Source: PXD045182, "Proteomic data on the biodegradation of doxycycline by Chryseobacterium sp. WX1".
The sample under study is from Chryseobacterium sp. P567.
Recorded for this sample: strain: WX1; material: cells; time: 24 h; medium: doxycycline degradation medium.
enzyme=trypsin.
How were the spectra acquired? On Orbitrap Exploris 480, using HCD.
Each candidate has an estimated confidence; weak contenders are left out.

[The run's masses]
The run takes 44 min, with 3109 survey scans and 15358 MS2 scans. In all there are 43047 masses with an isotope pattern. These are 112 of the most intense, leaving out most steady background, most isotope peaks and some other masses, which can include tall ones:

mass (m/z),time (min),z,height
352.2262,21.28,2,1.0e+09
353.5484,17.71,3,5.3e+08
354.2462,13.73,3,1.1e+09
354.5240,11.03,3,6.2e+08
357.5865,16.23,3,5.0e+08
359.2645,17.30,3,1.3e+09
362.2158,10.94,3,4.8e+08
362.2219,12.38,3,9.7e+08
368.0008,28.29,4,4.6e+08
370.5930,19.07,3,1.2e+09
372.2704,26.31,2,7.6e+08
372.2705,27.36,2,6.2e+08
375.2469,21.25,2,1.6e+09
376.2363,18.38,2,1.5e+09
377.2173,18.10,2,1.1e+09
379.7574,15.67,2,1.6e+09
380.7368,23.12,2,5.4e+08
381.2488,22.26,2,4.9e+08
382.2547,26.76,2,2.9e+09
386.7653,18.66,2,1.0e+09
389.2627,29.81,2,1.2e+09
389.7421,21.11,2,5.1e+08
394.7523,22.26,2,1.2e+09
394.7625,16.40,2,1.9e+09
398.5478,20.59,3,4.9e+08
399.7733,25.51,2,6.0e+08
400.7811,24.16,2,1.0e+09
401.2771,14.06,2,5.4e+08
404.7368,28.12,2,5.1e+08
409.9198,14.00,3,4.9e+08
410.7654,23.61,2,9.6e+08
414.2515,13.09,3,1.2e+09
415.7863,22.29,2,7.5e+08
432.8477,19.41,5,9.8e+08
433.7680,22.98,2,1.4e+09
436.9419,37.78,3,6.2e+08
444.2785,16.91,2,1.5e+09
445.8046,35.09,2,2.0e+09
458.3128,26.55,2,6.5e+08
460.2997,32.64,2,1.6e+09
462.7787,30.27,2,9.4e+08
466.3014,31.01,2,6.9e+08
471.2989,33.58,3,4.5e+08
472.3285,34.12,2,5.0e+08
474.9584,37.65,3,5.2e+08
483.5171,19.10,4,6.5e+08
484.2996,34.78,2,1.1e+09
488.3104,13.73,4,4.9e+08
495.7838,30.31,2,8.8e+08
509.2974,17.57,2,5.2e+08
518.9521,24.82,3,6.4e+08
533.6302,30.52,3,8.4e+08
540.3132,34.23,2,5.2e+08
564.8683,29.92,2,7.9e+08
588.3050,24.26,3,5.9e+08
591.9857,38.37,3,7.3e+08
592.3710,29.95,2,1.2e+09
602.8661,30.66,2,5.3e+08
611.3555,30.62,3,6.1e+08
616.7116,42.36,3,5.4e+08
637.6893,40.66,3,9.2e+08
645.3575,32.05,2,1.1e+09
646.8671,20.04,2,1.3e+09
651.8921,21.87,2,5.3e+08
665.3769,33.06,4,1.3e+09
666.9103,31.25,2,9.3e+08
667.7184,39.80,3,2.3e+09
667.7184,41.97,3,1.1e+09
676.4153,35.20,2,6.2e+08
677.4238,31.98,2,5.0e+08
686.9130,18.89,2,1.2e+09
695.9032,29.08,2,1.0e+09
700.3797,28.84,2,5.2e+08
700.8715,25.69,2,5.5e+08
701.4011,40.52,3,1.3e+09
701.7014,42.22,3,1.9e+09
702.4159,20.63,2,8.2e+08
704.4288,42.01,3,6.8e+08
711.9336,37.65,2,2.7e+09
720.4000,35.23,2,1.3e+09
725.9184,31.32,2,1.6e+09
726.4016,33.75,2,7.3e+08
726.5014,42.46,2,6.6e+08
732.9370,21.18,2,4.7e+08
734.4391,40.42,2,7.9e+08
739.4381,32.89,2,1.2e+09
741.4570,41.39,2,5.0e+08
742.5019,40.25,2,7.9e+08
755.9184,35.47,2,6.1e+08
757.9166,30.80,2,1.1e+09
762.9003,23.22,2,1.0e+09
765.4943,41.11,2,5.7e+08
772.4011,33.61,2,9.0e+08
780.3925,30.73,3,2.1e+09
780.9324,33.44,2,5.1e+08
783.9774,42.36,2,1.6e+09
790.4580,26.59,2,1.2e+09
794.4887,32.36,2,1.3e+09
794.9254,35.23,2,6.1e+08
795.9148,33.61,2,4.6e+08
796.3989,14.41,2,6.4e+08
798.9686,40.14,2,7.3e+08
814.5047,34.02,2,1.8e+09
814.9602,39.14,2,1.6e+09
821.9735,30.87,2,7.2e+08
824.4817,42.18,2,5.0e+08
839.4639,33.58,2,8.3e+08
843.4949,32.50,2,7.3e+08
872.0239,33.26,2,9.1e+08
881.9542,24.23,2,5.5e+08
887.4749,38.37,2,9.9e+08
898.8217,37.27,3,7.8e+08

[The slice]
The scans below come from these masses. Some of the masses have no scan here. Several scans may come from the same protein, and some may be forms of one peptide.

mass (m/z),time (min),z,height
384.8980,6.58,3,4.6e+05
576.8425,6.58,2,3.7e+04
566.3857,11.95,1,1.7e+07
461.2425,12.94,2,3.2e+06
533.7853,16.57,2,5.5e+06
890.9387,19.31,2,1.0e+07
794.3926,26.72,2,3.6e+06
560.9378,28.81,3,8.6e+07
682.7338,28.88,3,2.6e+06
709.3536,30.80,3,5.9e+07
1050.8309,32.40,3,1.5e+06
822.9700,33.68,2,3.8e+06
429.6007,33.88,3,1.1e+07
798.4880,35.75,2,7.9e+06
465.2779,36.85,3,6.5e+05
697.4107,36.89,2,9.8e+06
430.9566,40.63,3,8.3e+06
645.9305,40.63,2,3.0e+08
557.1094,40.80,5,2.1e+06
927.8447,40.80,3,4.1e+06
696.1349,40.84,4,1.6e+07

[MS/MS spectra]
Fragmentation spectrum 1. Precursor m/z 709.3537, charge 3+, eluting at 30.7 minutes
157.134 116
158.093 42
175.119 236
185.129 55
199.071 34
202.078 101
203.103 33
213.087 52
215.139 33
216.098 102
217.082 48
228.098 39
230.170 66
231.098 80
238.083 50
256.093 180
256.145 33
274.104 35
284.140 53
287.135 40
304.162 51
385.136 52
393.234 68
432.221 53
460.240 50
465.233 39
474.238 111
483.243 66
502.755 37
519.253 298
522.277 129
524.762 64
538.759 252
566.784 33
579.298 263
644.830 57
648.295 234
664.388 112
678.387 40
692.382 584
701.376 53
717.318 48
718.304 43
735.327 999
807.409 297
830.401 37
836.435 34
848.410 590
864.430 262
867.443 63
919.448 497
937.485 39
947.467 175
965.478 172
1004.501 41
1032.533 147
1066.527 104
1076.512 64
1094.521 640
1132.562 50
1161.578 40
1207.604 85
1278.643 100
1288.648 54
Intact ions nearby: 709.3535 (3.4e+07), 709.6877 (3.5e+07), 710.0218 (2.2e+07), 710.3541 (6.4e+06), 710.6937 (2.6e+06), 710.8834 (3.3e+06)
Best candidate: (tmt)-YEGLN(deam)GTELAISESQER
P(correct): 0.99
Ion assignments: internal LA-CO = 157.134, y1-NH3 = 158.093, y1 = 175.119, internal LA = 185.129, internal SE-H2O = 199.071, internal TE-CO = 203.103, internal TE-H2O = 213.087, internal SQ = 216.098, internal SE = 217.082, intact tag = 230.170, internal TE = 231.098, internal N(deam)GT-H2O = 256.093, internal N(deam)GT = 274.104, y2-NH3 = 287.135, y2 = 304.162, b1 = 393.234, y3 = 432.221, y4 = 519.253, b2 = 522.277, b3 = 579.298, y5 = 648.295, a4 = 664.388, b4 = 692.382, y6-H2O = 717.318, y6-NH3 = 718.304, y6 = 735.327, b5 = 807.409, y7-H2O = 830.401, a6 = 836.435, y7 = 848.410, b6 = 864.430, y8 = 919.448, a7 = 937.485, b7-H2O = 947.467, b7 = 965.478, y9 = 1032.533, a8 = 1066.527, b8-H2O = 1076.512, b8 = 1094.521, y10 = 1161.578, b9 = 1207.604, b10 = 1278.643

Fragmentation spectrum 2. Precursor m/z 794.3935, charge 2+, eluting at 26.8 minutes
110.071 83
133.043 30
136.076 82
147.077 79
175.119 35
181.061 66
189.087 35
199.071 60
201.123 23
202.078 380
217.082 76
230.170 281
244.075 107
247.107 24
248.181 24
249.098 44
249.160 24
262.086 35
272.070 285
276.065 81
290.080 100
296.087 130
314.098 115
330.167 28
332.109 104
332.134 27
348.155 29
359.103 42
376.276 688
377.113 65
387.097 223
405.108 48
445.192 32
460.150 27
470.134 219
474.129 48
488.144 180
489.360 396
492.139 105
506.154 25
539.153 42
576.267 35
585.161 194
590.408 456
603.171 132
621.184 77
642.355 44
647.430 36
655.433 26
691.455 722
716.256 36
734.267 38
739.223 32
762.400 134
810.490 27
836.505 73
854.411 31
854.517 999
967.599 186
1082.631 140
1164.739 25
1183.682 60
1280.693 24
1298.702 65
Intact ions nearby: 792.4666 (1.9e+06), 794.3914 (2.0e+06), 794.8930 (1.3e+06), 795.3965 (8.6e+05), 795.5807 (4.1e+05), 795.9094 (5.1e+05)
Best candidate: EC(cam)DTDIYTTIK(tmt)
P(correct): 0.99
Ion assignments: imm(C(cam)) = 133.043, imm(Y) = 136.076, internal DT-CO = 189.087, internal DT-H2O = 199.071, internal DT = 217.082, intact tag = 230.170, a2 = 262.086, b2-H2O = 272.070, internal C(cam)D = 276.065, b2 = 290.080, internal DTD-H2O = 314.098, internal TDI = 330.167, internal DTD = 332.109, y1 = 376.276, a3 = 377.113, b3-H2O = 387.097, b3 = 405.108, internal DTDI = 445.192, b4-H2O = 488.144, y2 = 489.360, internal C(cam)DTD = 492.139, b4 = 506.154, y3 = 590.408, b5-H2O = 603.171, b5 = 621.184, y4 = 691.455, b6-H2O = 716.256, b6 = 734.267, y5-H2O = 836.505, y5 = 854.517, y6 = 967.599, y7 = 1082.631, y8 = 1183.682, y9-H2O = 1280.693, y9 = 1298.702

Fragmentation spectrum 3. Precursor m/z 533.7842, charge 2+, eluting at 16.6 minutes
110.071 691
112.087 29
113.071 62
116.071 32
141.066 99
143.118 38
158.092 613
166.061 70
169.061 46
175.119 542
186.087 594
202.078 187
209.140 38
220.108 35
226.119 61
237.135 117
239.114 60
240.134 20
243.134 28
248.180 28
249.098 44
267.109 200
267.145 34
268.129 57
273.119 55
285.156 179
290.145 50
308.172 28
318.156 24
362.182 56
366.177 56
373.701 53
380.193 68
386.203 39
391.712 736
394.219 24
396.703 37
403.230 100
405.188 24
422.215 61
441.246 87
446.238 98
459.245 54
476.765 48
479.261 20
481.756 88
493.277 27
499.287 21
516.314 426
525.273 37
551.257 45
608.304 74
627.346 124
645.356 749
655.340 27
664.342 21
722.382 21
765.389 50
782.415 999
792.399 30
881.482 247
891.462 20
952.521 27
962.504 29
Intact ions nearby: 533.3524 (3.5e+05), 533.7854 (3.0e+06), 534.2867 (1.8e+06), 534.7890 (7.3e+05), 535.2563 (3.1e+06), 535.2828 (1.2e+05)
Best candidate: NAVHELLDR
P(correct): 0.99
Ion assignments: imm(H) = 110.071, imm(R-NH3) = 112.087, a2 = 158.092, b2-NH3 = 169.061, y1 = 175.119, b2 = 186.087, internal VH-CO = 209.140, internal VH = 237.135, internal HE-CO = 239.114, internal EL = 243.134, internal HE-H2O = 249.098, internal HE = 267.109, b3-H2O = 267.145, b3-NH3 = 268.129, y2-NH3 = 273.119, b3 = 285.156, y2 = 290.145, internal AVH = 308.172, internal HEL-H2O = 362.182, internal VHE = 366.177, internal HEL = 380.193, y3-NH3 = 386.203, y6(2+) = 391.712, a4 = 394.219, y3 = 403.230, b4-NH3 = 405.188, b4 = 422.215, y7(2+) = 441.246, y8(2+) = 476.765, internal VHEL = 479.261, internal HELL = 493.277, y4-NH3 = 499.287, y4 = 516.314, parent-NH3(2+) = 525.273, b5 = 551.257, y5-H2O = 627.346, y5 = 645.356, b6 = 664.342, y6-NH3 = 765.389, y6 = 782.415, y7 = 881.482, y8 = 952.521

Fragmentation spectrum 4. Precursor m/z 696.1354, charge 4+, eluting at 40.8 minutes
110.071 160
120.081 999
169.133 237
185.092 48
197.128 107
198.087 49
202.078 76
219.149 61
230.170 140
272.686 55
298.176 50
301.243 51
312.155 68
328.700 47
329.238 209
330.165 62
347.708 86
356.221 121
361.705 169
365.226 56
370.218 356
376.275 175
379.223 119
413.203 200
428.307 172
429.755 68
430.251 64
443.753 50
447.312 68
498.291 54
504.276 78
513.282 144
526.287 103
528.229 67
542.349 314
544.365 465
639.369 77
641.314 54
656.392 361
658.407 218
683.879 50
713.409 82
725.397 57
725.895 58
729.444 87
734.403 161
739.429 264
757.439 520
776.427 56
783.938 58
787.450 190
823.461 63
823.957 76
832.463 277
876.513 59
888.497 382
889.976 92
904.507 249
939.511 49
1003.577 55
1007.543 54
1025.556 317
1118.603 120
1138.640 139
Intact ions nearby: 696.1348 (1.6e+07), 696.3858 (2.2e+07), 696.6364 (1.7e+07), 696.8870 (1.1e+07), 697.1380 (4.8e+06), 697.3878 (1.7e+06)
Best candidate: (tmt)-VVNNTFVDPVTDILHTENPAK(tmt)
P(correct): 0.99
Ion assignments: imm(H) = 110.071, imm(F) = 120.081, internal PV-CO = 169.133, internal PV = 197.128, intact tag = 230.170, y3(2+) = 272.686, internal PVT = 298.176, a1 = 301.243, internal VDP = 312.155, b1 = 329.238, internal TDI = 330.165, y1 = 376.275, internal DPVT = 413.203, b2 = 428.307, y2 = 447.312, y7-H2O(2+) = 504.276, y7(2+) = 513.282, internal PVTDI = 526.287, b3 = 542.349, y3 = 544.365, b4-NH3 = 639.369, b4 = 656.392, y4 = 658.407, y10(2+) = 683.879, y11-H2O(2+) = 725.397, y11-NH3(2+) = 725.895, a5 = 729.444, y11(2+) = 734.403, b5-H2O = 739.429, b5 = 757.439, y12(2+) = 783.938, y5 = 787.450, y13-H2O(2+) = 823.461, y13-NH3(2+) = 823.957, y13(2+) = 832.463, a6 = 876.513, y6 = 888.497, y14(2+) = 889.976, b6 = 904.507, y15(2+) = 939.511, b7 = 1003.577, y7-H2O = 1007.543, y7 = 1025.556, b8 = 1118.603, y8 = 1138.640

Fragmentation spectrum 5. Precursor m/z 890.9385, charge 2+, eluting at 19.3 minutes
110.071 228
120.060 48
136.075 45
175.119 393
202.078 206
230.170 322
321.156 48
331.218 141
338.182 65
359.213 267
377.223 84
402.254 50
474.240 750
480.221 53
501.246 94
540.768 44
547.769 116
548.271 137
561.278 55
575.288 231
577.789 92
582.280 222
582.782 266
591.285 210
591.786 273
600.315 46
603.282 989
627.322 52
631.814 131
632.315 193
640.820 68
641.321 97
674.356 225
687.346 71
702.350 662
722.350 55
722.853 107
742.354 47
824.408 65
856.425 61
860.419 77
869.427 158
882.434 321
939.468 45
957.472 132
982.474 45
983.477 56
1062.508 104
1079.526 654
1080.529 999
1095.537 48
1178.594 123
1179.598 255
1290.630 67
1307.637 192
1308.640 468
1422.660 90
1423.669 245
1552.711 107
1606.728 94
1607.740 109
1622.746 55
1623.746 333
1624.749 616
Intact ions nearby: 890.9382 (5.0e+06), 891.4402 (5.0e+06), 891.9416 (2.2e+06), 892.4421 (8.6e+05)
Best candidate: (tmt)-EDEVPGTHSVYYR
P(correct): 0.99
Ion assignments: imm(H) = 110.071, imm(Y) = 136.075, y1 = 175.119, intact tag = 230.170, y2-NH3 = 321.156, a1 = 331.218, y2 = 338.182, b1 = 359.213, b2 = 474.240, internal PGTHS = 480.221, y3 = 501.246, b8(2+) = 547.769, b8(2+) iso1 = 548.271, a3 = 575.288, b9-H2O(2+) = 582.280, b9-H2O(2+) iso1 = 582.782, b9(2+) = 591.285, b9(2+) iso1 = 591.786, y4 = 600.315, b3 = 603.282, b10-H2O(2+) = 631.814, b10-H2O(2+) iso1 = 632.315, b10(2+) = 640.820, b10(2+) iso1 = 641.321, a4 = 674.356, y5 = 687.346, b4 = 702.350, b11(2+) = 722.350, y6 = 824.408, b6 = 856.425, b7-H2O = 939.468, b7 = 957.472, y8 = 982.474, y9-NH3 = 1062.508, y9 = 1079.526, y10 = 1178.594, y11 = 1307.637, y12 = 1422.660

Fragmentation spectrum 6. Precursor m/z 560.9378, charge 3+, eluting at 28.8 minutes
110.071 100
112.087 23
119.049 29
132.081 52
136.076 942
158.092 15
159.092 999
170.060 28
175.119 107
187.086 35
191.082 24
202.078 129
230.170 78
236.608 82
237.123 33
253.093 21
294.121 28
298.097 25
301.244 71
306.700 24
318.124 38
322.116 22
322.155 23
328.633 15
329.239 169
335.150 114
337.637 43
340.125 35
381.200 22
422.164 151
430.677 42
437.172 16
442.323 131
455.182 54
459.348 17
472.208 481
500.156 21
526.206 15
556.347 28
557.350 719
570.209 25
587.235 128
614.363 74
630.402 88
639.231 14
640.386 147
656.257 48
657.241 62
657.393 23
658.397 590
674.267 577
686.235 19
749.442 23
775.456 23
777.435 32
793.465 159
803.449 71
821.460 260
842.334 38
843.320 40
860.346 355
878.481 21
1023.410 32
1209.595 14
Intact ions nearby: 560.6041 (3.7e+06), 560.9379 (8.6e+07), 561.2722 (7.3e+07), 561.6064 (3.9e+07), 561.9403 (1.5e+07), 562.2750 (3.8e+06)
Best candidate: (tmt)-VLDTYWSDHC(cam)R
P(correct): 0.99
Ion assignments: imm(H) = 110.071, imm(R-NH3) = 112.087, imm(Y) = 136.076, y1-NH3 = 158.092, imm(W) = 159.092, y1 = 175.119, intact tag = 230.170, y3(2+) = 236.608, internal DH = 253.093, y4(2+) = 294.121, internal HC(cam) = 298.097, a1 = 301.244, y2-NH3 = 318.124, internal SDH-H2O = 322.116, y5-H2O(2+) = 328.633, b1 = 329.239, y2 = 335.150, y5(2+) = 337.637, internal SDH = 340.125, y6-NH3(2+) = 422.164, y6(2+) = 430.677, b2 = 442.323, y3-NH3 = 455.182, y3 = 472.208, internal SDHC(cam) = 500.156, internal WSDH = 526.206, b3 = 557.350, y4-NH3 = 570.209, y4 = 587.235, a4 = 630.402, b4-H2O = 640.386, y5-H2O = 656.257, y5-NH3 = 657.241, b4 = 658.397, y5 = 674.267, a5 = 793.465, b5-H2O = 803.449, b5 = 821.460, y6-H2O = 842.334, y6-NH3 = 843.320, y6 = 860.346, y7 = 1023.410, b8 = 1209.595

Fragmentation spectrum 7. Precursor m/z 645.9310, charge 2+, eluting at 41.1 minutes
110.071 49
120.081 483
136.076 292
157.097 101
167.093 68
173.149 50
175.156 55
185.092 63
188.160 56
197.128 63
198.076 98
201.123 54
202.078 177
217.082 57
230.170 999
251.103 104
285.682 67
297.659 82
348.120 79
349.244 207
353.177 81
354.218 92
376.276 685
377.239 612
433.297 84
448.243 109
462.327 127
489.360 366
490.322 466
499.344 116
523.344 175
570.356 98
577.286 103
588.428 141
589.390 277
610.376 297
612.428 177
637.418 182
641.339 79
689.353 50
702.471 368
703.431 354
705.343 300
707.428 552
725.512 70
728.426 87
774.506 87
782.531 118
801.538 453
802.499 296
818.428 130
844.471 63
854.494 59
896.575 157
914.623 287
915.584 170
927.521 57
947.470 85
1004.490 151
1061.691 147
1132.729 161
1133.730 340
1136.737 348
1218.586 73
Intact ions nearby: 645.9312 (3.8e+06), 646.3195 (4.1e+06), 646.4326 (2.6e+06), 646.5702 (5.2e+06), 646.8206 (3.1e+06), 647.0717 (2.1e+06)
Best candidate: (tmt)-FIVNVLK(tmt)
P(correct): 0.99
Ion assignments: imm(F) = 120.081, intact tag = 230.170, a1 = 349.244, y1 = 376.276, b1 = 377.239, a2 = 462.327, y2 = 489.360, b2 = 490.322, y3 = 588.428, b3 = 589.390, parent-NH3(2+) = 637.418, y4 = 702.471, b4 = 703.431, a5 = 774.506, y5 = 801.538, b5 = 802.499, y6 = 914.623, b6 = 915.584

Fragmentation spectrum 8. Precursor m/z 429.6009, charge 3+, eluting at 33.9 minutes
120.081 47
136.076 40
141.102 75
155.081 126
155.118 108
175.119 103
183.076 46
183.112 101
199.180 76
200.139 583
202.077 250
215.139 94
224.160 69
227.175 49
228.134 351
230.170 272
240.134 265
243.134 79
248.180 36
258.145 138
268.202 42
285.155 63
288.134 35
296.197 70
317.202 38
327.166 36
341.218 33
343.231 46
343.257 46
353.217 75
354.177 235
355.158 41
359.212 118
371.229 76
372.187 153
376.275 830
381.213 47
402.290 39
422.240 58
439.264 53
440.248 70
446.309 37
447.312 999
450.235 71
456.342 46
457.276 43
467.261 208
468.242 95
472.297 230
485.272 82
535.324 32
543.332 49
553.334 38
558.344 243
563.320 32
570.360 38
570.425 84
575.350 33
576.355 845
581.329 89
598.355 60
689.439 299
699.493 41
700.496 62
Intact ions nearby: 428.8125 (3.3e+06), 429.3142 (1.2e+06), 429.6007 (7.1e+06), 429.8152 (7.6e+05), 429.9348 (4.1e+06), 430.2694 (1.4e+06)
Best candidate: NIGSLIIEAK(tmt)
P(correct): 0.99
Ion assignments: internal LI-CO = 199.180, a2 = 200.139, internal IE-CO = 215.139, y2(2+) = 224.160, internal LI = 227.175, b2 = 228.134, intact tag = 230.170, internal IGS-H2O = 240.134, internal IE = 243.134, internal IGS = 258.145, b3 = 285.155, b4-H2O = 354.177, b4-NH3 = 355.158, internal IGSL = 371.229, b4 = 372.187, y1 = 376.275, y2 = 447.312, a5 = 457.276, b5-H2O = 467.261, b5-NH3 = 468.242, b5 = 485.272, y3-H2O = 558.344, a6 = 570.360, y3 = 576.355, b6-NH3 = 581.329, b6 = 598.355, y4 = 689.439

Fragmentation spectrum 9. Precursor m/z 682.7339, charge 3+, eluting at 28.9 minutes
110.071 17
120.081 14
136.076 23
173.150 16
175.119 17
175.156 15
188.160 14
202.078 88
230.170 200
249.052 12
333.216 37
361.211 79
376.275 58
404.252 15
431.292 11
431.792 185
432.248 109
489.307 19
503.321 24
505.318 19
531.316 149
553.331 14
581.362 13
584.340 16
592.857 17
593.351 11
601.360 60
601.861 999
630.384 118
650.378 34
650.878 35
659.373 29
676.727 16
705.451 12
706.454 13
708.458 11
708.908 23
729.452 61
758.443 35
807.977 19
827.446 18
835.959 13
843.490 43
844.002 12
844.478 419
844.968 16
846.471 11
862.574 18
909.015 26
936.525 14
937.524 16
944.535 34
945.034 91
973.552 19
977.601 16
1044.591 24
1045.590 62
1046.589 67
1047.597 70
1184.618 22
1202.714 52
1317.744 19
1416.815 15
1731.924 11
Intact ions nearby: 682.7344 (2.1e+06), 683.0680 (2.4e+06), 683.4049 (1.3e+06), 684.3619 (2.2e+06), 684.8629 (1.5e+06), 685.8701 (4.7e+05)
Best candidate: (tmt)-MAVVVDPQDK(tmt)EK(tmt)
P(correct): 0.99
Ion assignments: intact tag = 230.170, a1 = 333.216, b1 = 361.211, y1 = 376.275, a2 = 404.252, y3(2+) = 431.792, b2 = 432.248, y4(2+) = 489.307, a3 = 503.321, y2 = 505.318, b3 = 531.316, y5(2+) = 553.331, y6-H2O(2+) = 592.857, y6-NH3(2+) = 593.351, y6(2+) = 601.861, b4 = 630.384, y7(2+) = 659.373, parent-H2O(3+) = 676.727, y8(2+) = 708.908, b5 = 729.452, y9(2+) = 758.443, y10(2+) = 807.977, b11-NH3(2+) = 827.446, b11(2+) = 835.959, y11(2+) = 843.490, b6 = 844.478, y3 = 862.574, y4 = 977.601, b9 = 1184.618, y6 = 1202.714, y7 = 1317.744, y8 = 1416.815

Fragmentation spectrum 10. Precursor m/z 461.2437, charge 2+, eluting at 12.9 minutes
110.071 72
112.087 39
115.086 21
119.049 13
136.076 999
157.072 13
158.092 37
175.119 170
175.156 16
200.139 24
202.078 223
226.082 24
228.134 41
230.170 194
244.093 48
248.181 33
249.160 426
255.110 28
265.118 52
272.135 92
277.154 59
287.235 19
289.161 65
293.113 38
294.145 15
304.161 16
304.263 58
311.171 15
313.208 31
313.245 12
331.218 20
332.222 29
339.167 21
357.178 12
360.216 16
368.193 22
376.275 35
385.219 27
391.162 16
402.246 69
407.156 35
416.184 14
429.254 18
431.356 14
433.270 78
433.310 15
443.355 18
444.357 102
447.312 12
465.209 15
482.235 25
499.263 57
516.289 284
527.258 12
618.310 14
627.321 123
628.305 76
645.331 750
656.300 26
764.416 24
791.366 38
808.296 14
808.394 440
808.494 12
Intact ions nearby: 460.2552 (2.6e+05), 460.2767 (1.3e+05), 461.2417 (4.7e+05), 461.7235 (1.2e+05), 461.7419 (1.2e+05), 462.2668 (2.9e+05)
Best candidate: not identified

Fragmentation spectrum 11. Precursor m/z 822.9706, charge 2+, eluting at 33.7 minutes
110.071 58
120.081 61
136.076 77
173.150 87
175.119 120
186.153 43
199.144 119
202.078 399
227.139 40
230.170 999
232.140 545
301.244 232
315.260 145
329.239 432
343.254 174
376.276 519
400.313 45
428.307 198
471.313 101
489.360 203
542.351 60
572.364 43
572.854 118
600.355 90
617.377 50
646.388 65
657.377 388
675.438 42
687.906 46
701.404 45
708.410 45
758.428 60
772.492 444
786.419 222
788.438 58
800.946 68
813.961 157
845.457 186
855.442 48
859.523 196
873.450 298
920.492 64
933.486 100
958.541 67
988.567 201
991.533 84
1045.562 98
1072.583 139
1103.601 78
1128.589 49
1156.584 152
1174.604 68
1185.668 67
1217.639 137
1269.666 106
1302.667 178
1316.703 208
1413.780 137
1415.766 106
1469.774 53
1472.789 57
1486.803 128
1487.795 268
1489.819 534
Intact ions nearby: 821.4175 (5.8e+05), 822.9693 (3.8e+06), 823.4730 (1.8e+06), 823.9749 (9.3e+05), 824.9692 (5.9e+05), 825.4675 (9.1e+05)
Best candidate: (tmt)-VVNDESPWLK(tmt)
P(correct): 0.99
Ion assignments: intact tag = 230.170, a1 = 301.244, b1 = 329.239, y1 = 376.276, a2 = 400.313, b2 = 428.307, y2 = 489.360, b3 = 542.351, b4 = 657.377, y3 = 675.438, a5 = 758.428, y4 = 772.492, b5 = 786.419, parent-H2O(2+) = 813.961, a6 = 845.457, b6-H2O = 855.442, y5 = 859.523, b6 = 873.450, y6 = 988.567, y7 = 1103.601, a8 = 1128.589, b8 = 1156.584, y8 = 1217.639, b9 = 1269.666, y9 = 1316.703

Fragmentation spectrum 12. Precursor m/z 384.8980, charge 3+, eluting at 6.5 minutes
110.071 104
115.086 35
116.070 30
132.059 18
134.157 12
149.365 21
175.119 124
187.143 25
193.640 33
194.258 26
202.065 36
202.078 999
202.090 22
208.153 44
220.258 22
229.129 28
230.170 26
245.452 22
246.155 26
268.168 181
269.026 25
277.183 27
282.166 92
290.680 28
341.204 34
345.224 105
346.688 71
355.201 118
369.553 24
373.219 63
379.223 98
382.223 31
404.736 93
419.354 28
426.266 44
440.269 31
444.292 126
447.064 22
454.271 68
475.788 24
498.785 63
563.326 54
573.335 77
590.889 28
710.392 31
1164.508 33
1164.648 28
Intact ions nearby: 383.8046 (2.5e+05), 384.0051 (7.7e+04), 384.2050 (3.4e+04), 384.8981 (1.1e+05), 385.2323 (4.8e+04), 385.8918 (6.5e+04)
Best candidate: (tmt)-RGHEVVAR
P(correct): 0.99
Ion assignments: imm(H) = 110.071, y1 = 175.119, b1(2+) = 193.640, y2-NH3 = 229.129, intact tag = 230.170, y2 = 246.155, b3-NH3(2+) = 282.166, b3(2+) = 290.680, y3 = 345.224, b4-NH3(2+) = 346.688, b4(2+) = 355.201, parent-NH3(3+) = 379.223, b5(2+) = 404.736, b2-NH3 = 426.266, y4 = 444.292, b6(2+) = 454.271, b3-NH3 = 563.326, y5 = 573.335, y6 = 710.392

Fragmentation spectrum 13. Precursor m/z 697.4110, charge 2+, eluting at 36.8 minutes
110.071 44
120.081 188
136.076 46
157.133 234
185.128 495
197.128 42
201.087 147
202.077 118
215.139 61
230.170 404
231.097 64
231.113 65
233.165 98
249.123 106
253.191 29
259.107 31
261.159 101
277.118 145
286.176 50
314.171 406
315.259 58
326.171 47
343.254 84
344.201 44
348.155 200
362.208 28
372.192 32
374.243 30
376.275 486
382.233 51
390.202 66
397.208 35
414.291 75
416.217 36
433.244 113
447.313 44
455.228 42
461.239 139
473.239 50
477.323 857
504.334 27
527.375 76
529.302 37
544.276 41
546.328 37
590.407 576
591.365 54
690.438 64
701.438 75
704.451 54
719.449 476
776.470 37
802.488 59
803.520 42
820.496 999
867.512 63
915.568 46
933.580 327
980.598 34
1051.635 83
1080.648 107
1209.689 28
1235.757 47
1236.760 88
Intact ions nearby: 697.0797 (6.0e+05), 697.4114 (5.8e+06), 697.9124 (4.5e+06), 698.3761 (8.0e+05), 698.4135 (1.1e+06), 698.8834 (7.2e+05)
Best candidate: LAEFLTEITK(tmt)
P(correct): 0.99
Ion assignments: imm(F) = 120.081, a2 = 157.133, b2 = 185.128, internal LT-H2O = 197.128, internal AE = 201.087, internal LT = 215.139, intact tag = 230.170, internal TE = 231.097, internal FL-CO = 233.165, internal EF-CO = 249.123, internal EF-H2O = 259.107, internal FL = 261.159, internal EF = 277.118, a3 = 286.176, b3 = 314.171, internal AEF = 348.155, internal FLT = 362.208, internal EFL-H2O = 372.192, y1 = 376.275, internal EFL = 390.202, a4 = 433.244, b4 = 461.239, y2 = 477.323, y3 = 590.407, y4-H2O = 701.438, y4 = 719.449, y5-H2O = 802.488, y5 = 820.496, y6-H2O = 915.568, y6 = 933.580, y7 = 1080.648, y8 = 1209.689

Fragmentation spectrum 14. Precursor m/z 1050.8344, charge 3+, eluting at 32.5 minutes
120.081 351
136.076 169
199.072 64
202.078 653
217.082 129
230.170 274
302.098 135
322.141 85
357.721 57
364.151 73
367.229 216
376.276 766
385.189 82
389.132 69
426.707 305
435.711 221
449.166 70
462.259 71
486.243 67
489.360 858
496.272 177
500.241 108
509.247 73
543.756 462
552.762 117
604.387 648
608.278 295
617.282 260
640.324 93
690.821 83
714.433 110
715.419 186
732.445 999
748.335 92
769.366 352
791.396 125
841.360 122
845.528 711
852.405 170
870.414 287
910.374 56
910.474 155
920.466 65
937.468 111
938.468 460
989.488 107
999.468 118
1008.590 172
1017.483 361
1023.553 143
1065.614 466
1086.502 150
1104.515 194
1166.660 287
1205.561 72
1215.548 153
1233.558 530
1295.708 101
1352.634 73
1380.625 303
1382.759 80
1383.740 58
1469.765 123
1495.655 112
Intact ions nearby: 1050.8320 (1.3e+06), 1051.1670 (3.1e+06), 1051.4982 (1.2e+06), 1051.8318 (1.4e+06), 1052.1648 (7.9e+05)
Best candidate: (tmt)-HEGSETFSEFN(deam)GESSETGYIQDIK(tmt)
P(correct): 0.99
Ion assignments: imm(F) = 120.081, imm(Y) = 136.076, internal SE-H2O = 199.072, internal SE = 217.082, intact tag = 230.170, internal N(deam)GE = 302.098, internal TGY = 322.141, y4-H2O(2+) = 357.721, internal FSE = 364.151, b1 = 367.229, y1 = 376.276, b5(2+) = 385.189, internal N(deam)GES = 389.132, b6-H2O(2+) = 426.707, b6(2+) = 435.711, internal EFN(deam)G = 449.166, y2 = 489.360, b2 = 496.272, b7-H2O(2+) = 500.241, b7(2+) = 509.247, b8-H2O(2+) = 543.756, b8(2+) = 552.762, y3 = 604.387, b9-H2O(2+) = 608.278, b9(2+) = 617.282, b4 = 640.324, b10(2+) = 690.821, y4-H2O = 714.433, y4-NH3 = 715.419, y4 = 732.445, b11(2+) = 748.335, b5 = 769.366, y12-NH3(2+) = 791.396, b13(2+) = 841.360, y5 = 845.528, b6-H2O = 852.405, b6 = 870.414, a7 = 989.488, b7-H2O = 999.468, y6 = 1008.590, b7 = 1017.483, y7 = 1065.614, b8-H2O = 1086.502, b8 = 1104.515, y8 = 1166.660, a9 = 1205.561, b9-H2O = 1215.548, b9 = 1233.558, y9 = 1295.708, a10 = 1352.634, b10 = 1380.625, y11 = 1469.765, b11 = 1495.655

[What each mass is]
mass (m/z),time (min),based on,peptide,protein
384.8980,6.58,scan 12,(tmt)-RGHEVVAR,dapB
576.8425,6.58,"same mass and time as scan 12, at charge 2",(tmt)-RGHEVVAR,dapB
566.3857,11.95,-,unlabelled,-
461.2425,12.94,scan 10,unlabelled,-
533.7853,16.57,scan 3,NAVHELLDR,Phosphoribosylformylglycinamidine synthase (A0A411DIW3)
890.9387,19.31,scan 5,(tmt)-EDEVPGTHSVYYR,dapB
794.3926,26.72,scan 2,EC(cam)DTDIYTTIK(tmt),Uncharacterized protein (A0A411DQ22)
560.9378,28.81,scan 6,(tmt)-VLDTYWSDHC(cam)R,Phosphoribosylformylglycinamidine synthase (A0A411DIW3)
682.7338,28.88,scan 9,(tmt)-MAVVVDPQDK(tmt)EK(tmt),Phosphoribosylformylglycinamidine synthase (A0A411DIW3)
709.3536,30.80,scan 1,(tmt)-YEGLN(deam)GTELAISESQER,Phosphoribosylformylglycinamidine synthase (A0A411DIW3)
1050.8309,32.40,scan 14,(tmt)-HEGSETFSEFN(deam)GESSETGYIQDIK(tmt),Uncharacterized protein (A0A411DQ22)
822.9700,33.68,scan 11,(tmt)-VVNDESPWLK(tmt),Phosphoribosylformylglycinamidine synthase (A0A411DIW3)
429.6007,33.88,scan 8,NIGSLIIEAK(tmt),Phosphoribosylformylglycinamidine synthase (A0A411DIW3)
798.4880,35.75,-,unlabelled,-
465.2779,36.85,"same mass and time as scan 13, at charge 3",LAEFLTEITK(tmt),glutaryl-CoA dehydrogenase (ETF) (A0A411DTB2)
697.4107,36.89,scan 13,LAEFLTEITK(tmt),glutaryl-CoA dehydrogenase (ETF) (A0A411DTB2)
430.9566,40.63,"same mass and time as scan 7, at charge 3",(tmt)-FIVNVLK(tmt),Phosphoribosylformylglycinamidine synthase (A0A411DIW3)
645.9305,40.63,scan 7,(tmt)-FIVNVLK(tmt),Phosphoribosylformylglycinamidine synthase (A0A411DIW3)
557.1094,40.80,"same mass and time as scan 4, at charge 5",(tmt)-VVNNTFVDPVTDILHTENPAK(tmt),Phosphoribosylformylglycinamidine synthase (A0A411DIW3)
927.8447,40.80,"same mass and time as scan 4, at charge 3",(tmt)-VVNNTFVDPVTDILHTENPAK(tmt),Phosphoribosylformylglycinamidine synthase (A0A411DIW3)
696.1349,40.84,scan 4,(tmt)-VVNNTFVDPVTDILHTENPAK(tmt),Phosphoribosylformylglycinamidine synthase (A0A411DIW3)

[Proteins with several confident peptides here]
- Scans 1, 3, 4, 6, 7, 8, 9 and 11: 8 peptides of Phosphoribosylformylglycinamidine synthase (EU348_03130, A0A411DIW3, Chryseobacterium indologenes). These scans cover residues 55-75, 209-219, 526-554, 883-892, 1045-1051, 1057-1065 and 1117-1126 of its 1231 residues.
- Scans 2 and 14: 2 peptides of Uncharacterized protein (EU348_15205, A0A411DQ22, Chryseobacterium indologenes). These scans cover residues 31-54 and 111-121 of its 131 residues.
- Scans 5 and 12: 2 peptides of 4-hydroxy-tetrahydrodipicolinate reductase (dapB, A0A411DQU4, Chryseobacterium indologenes). These scans cover residues 22-29 and 177-189 of its 233 residues.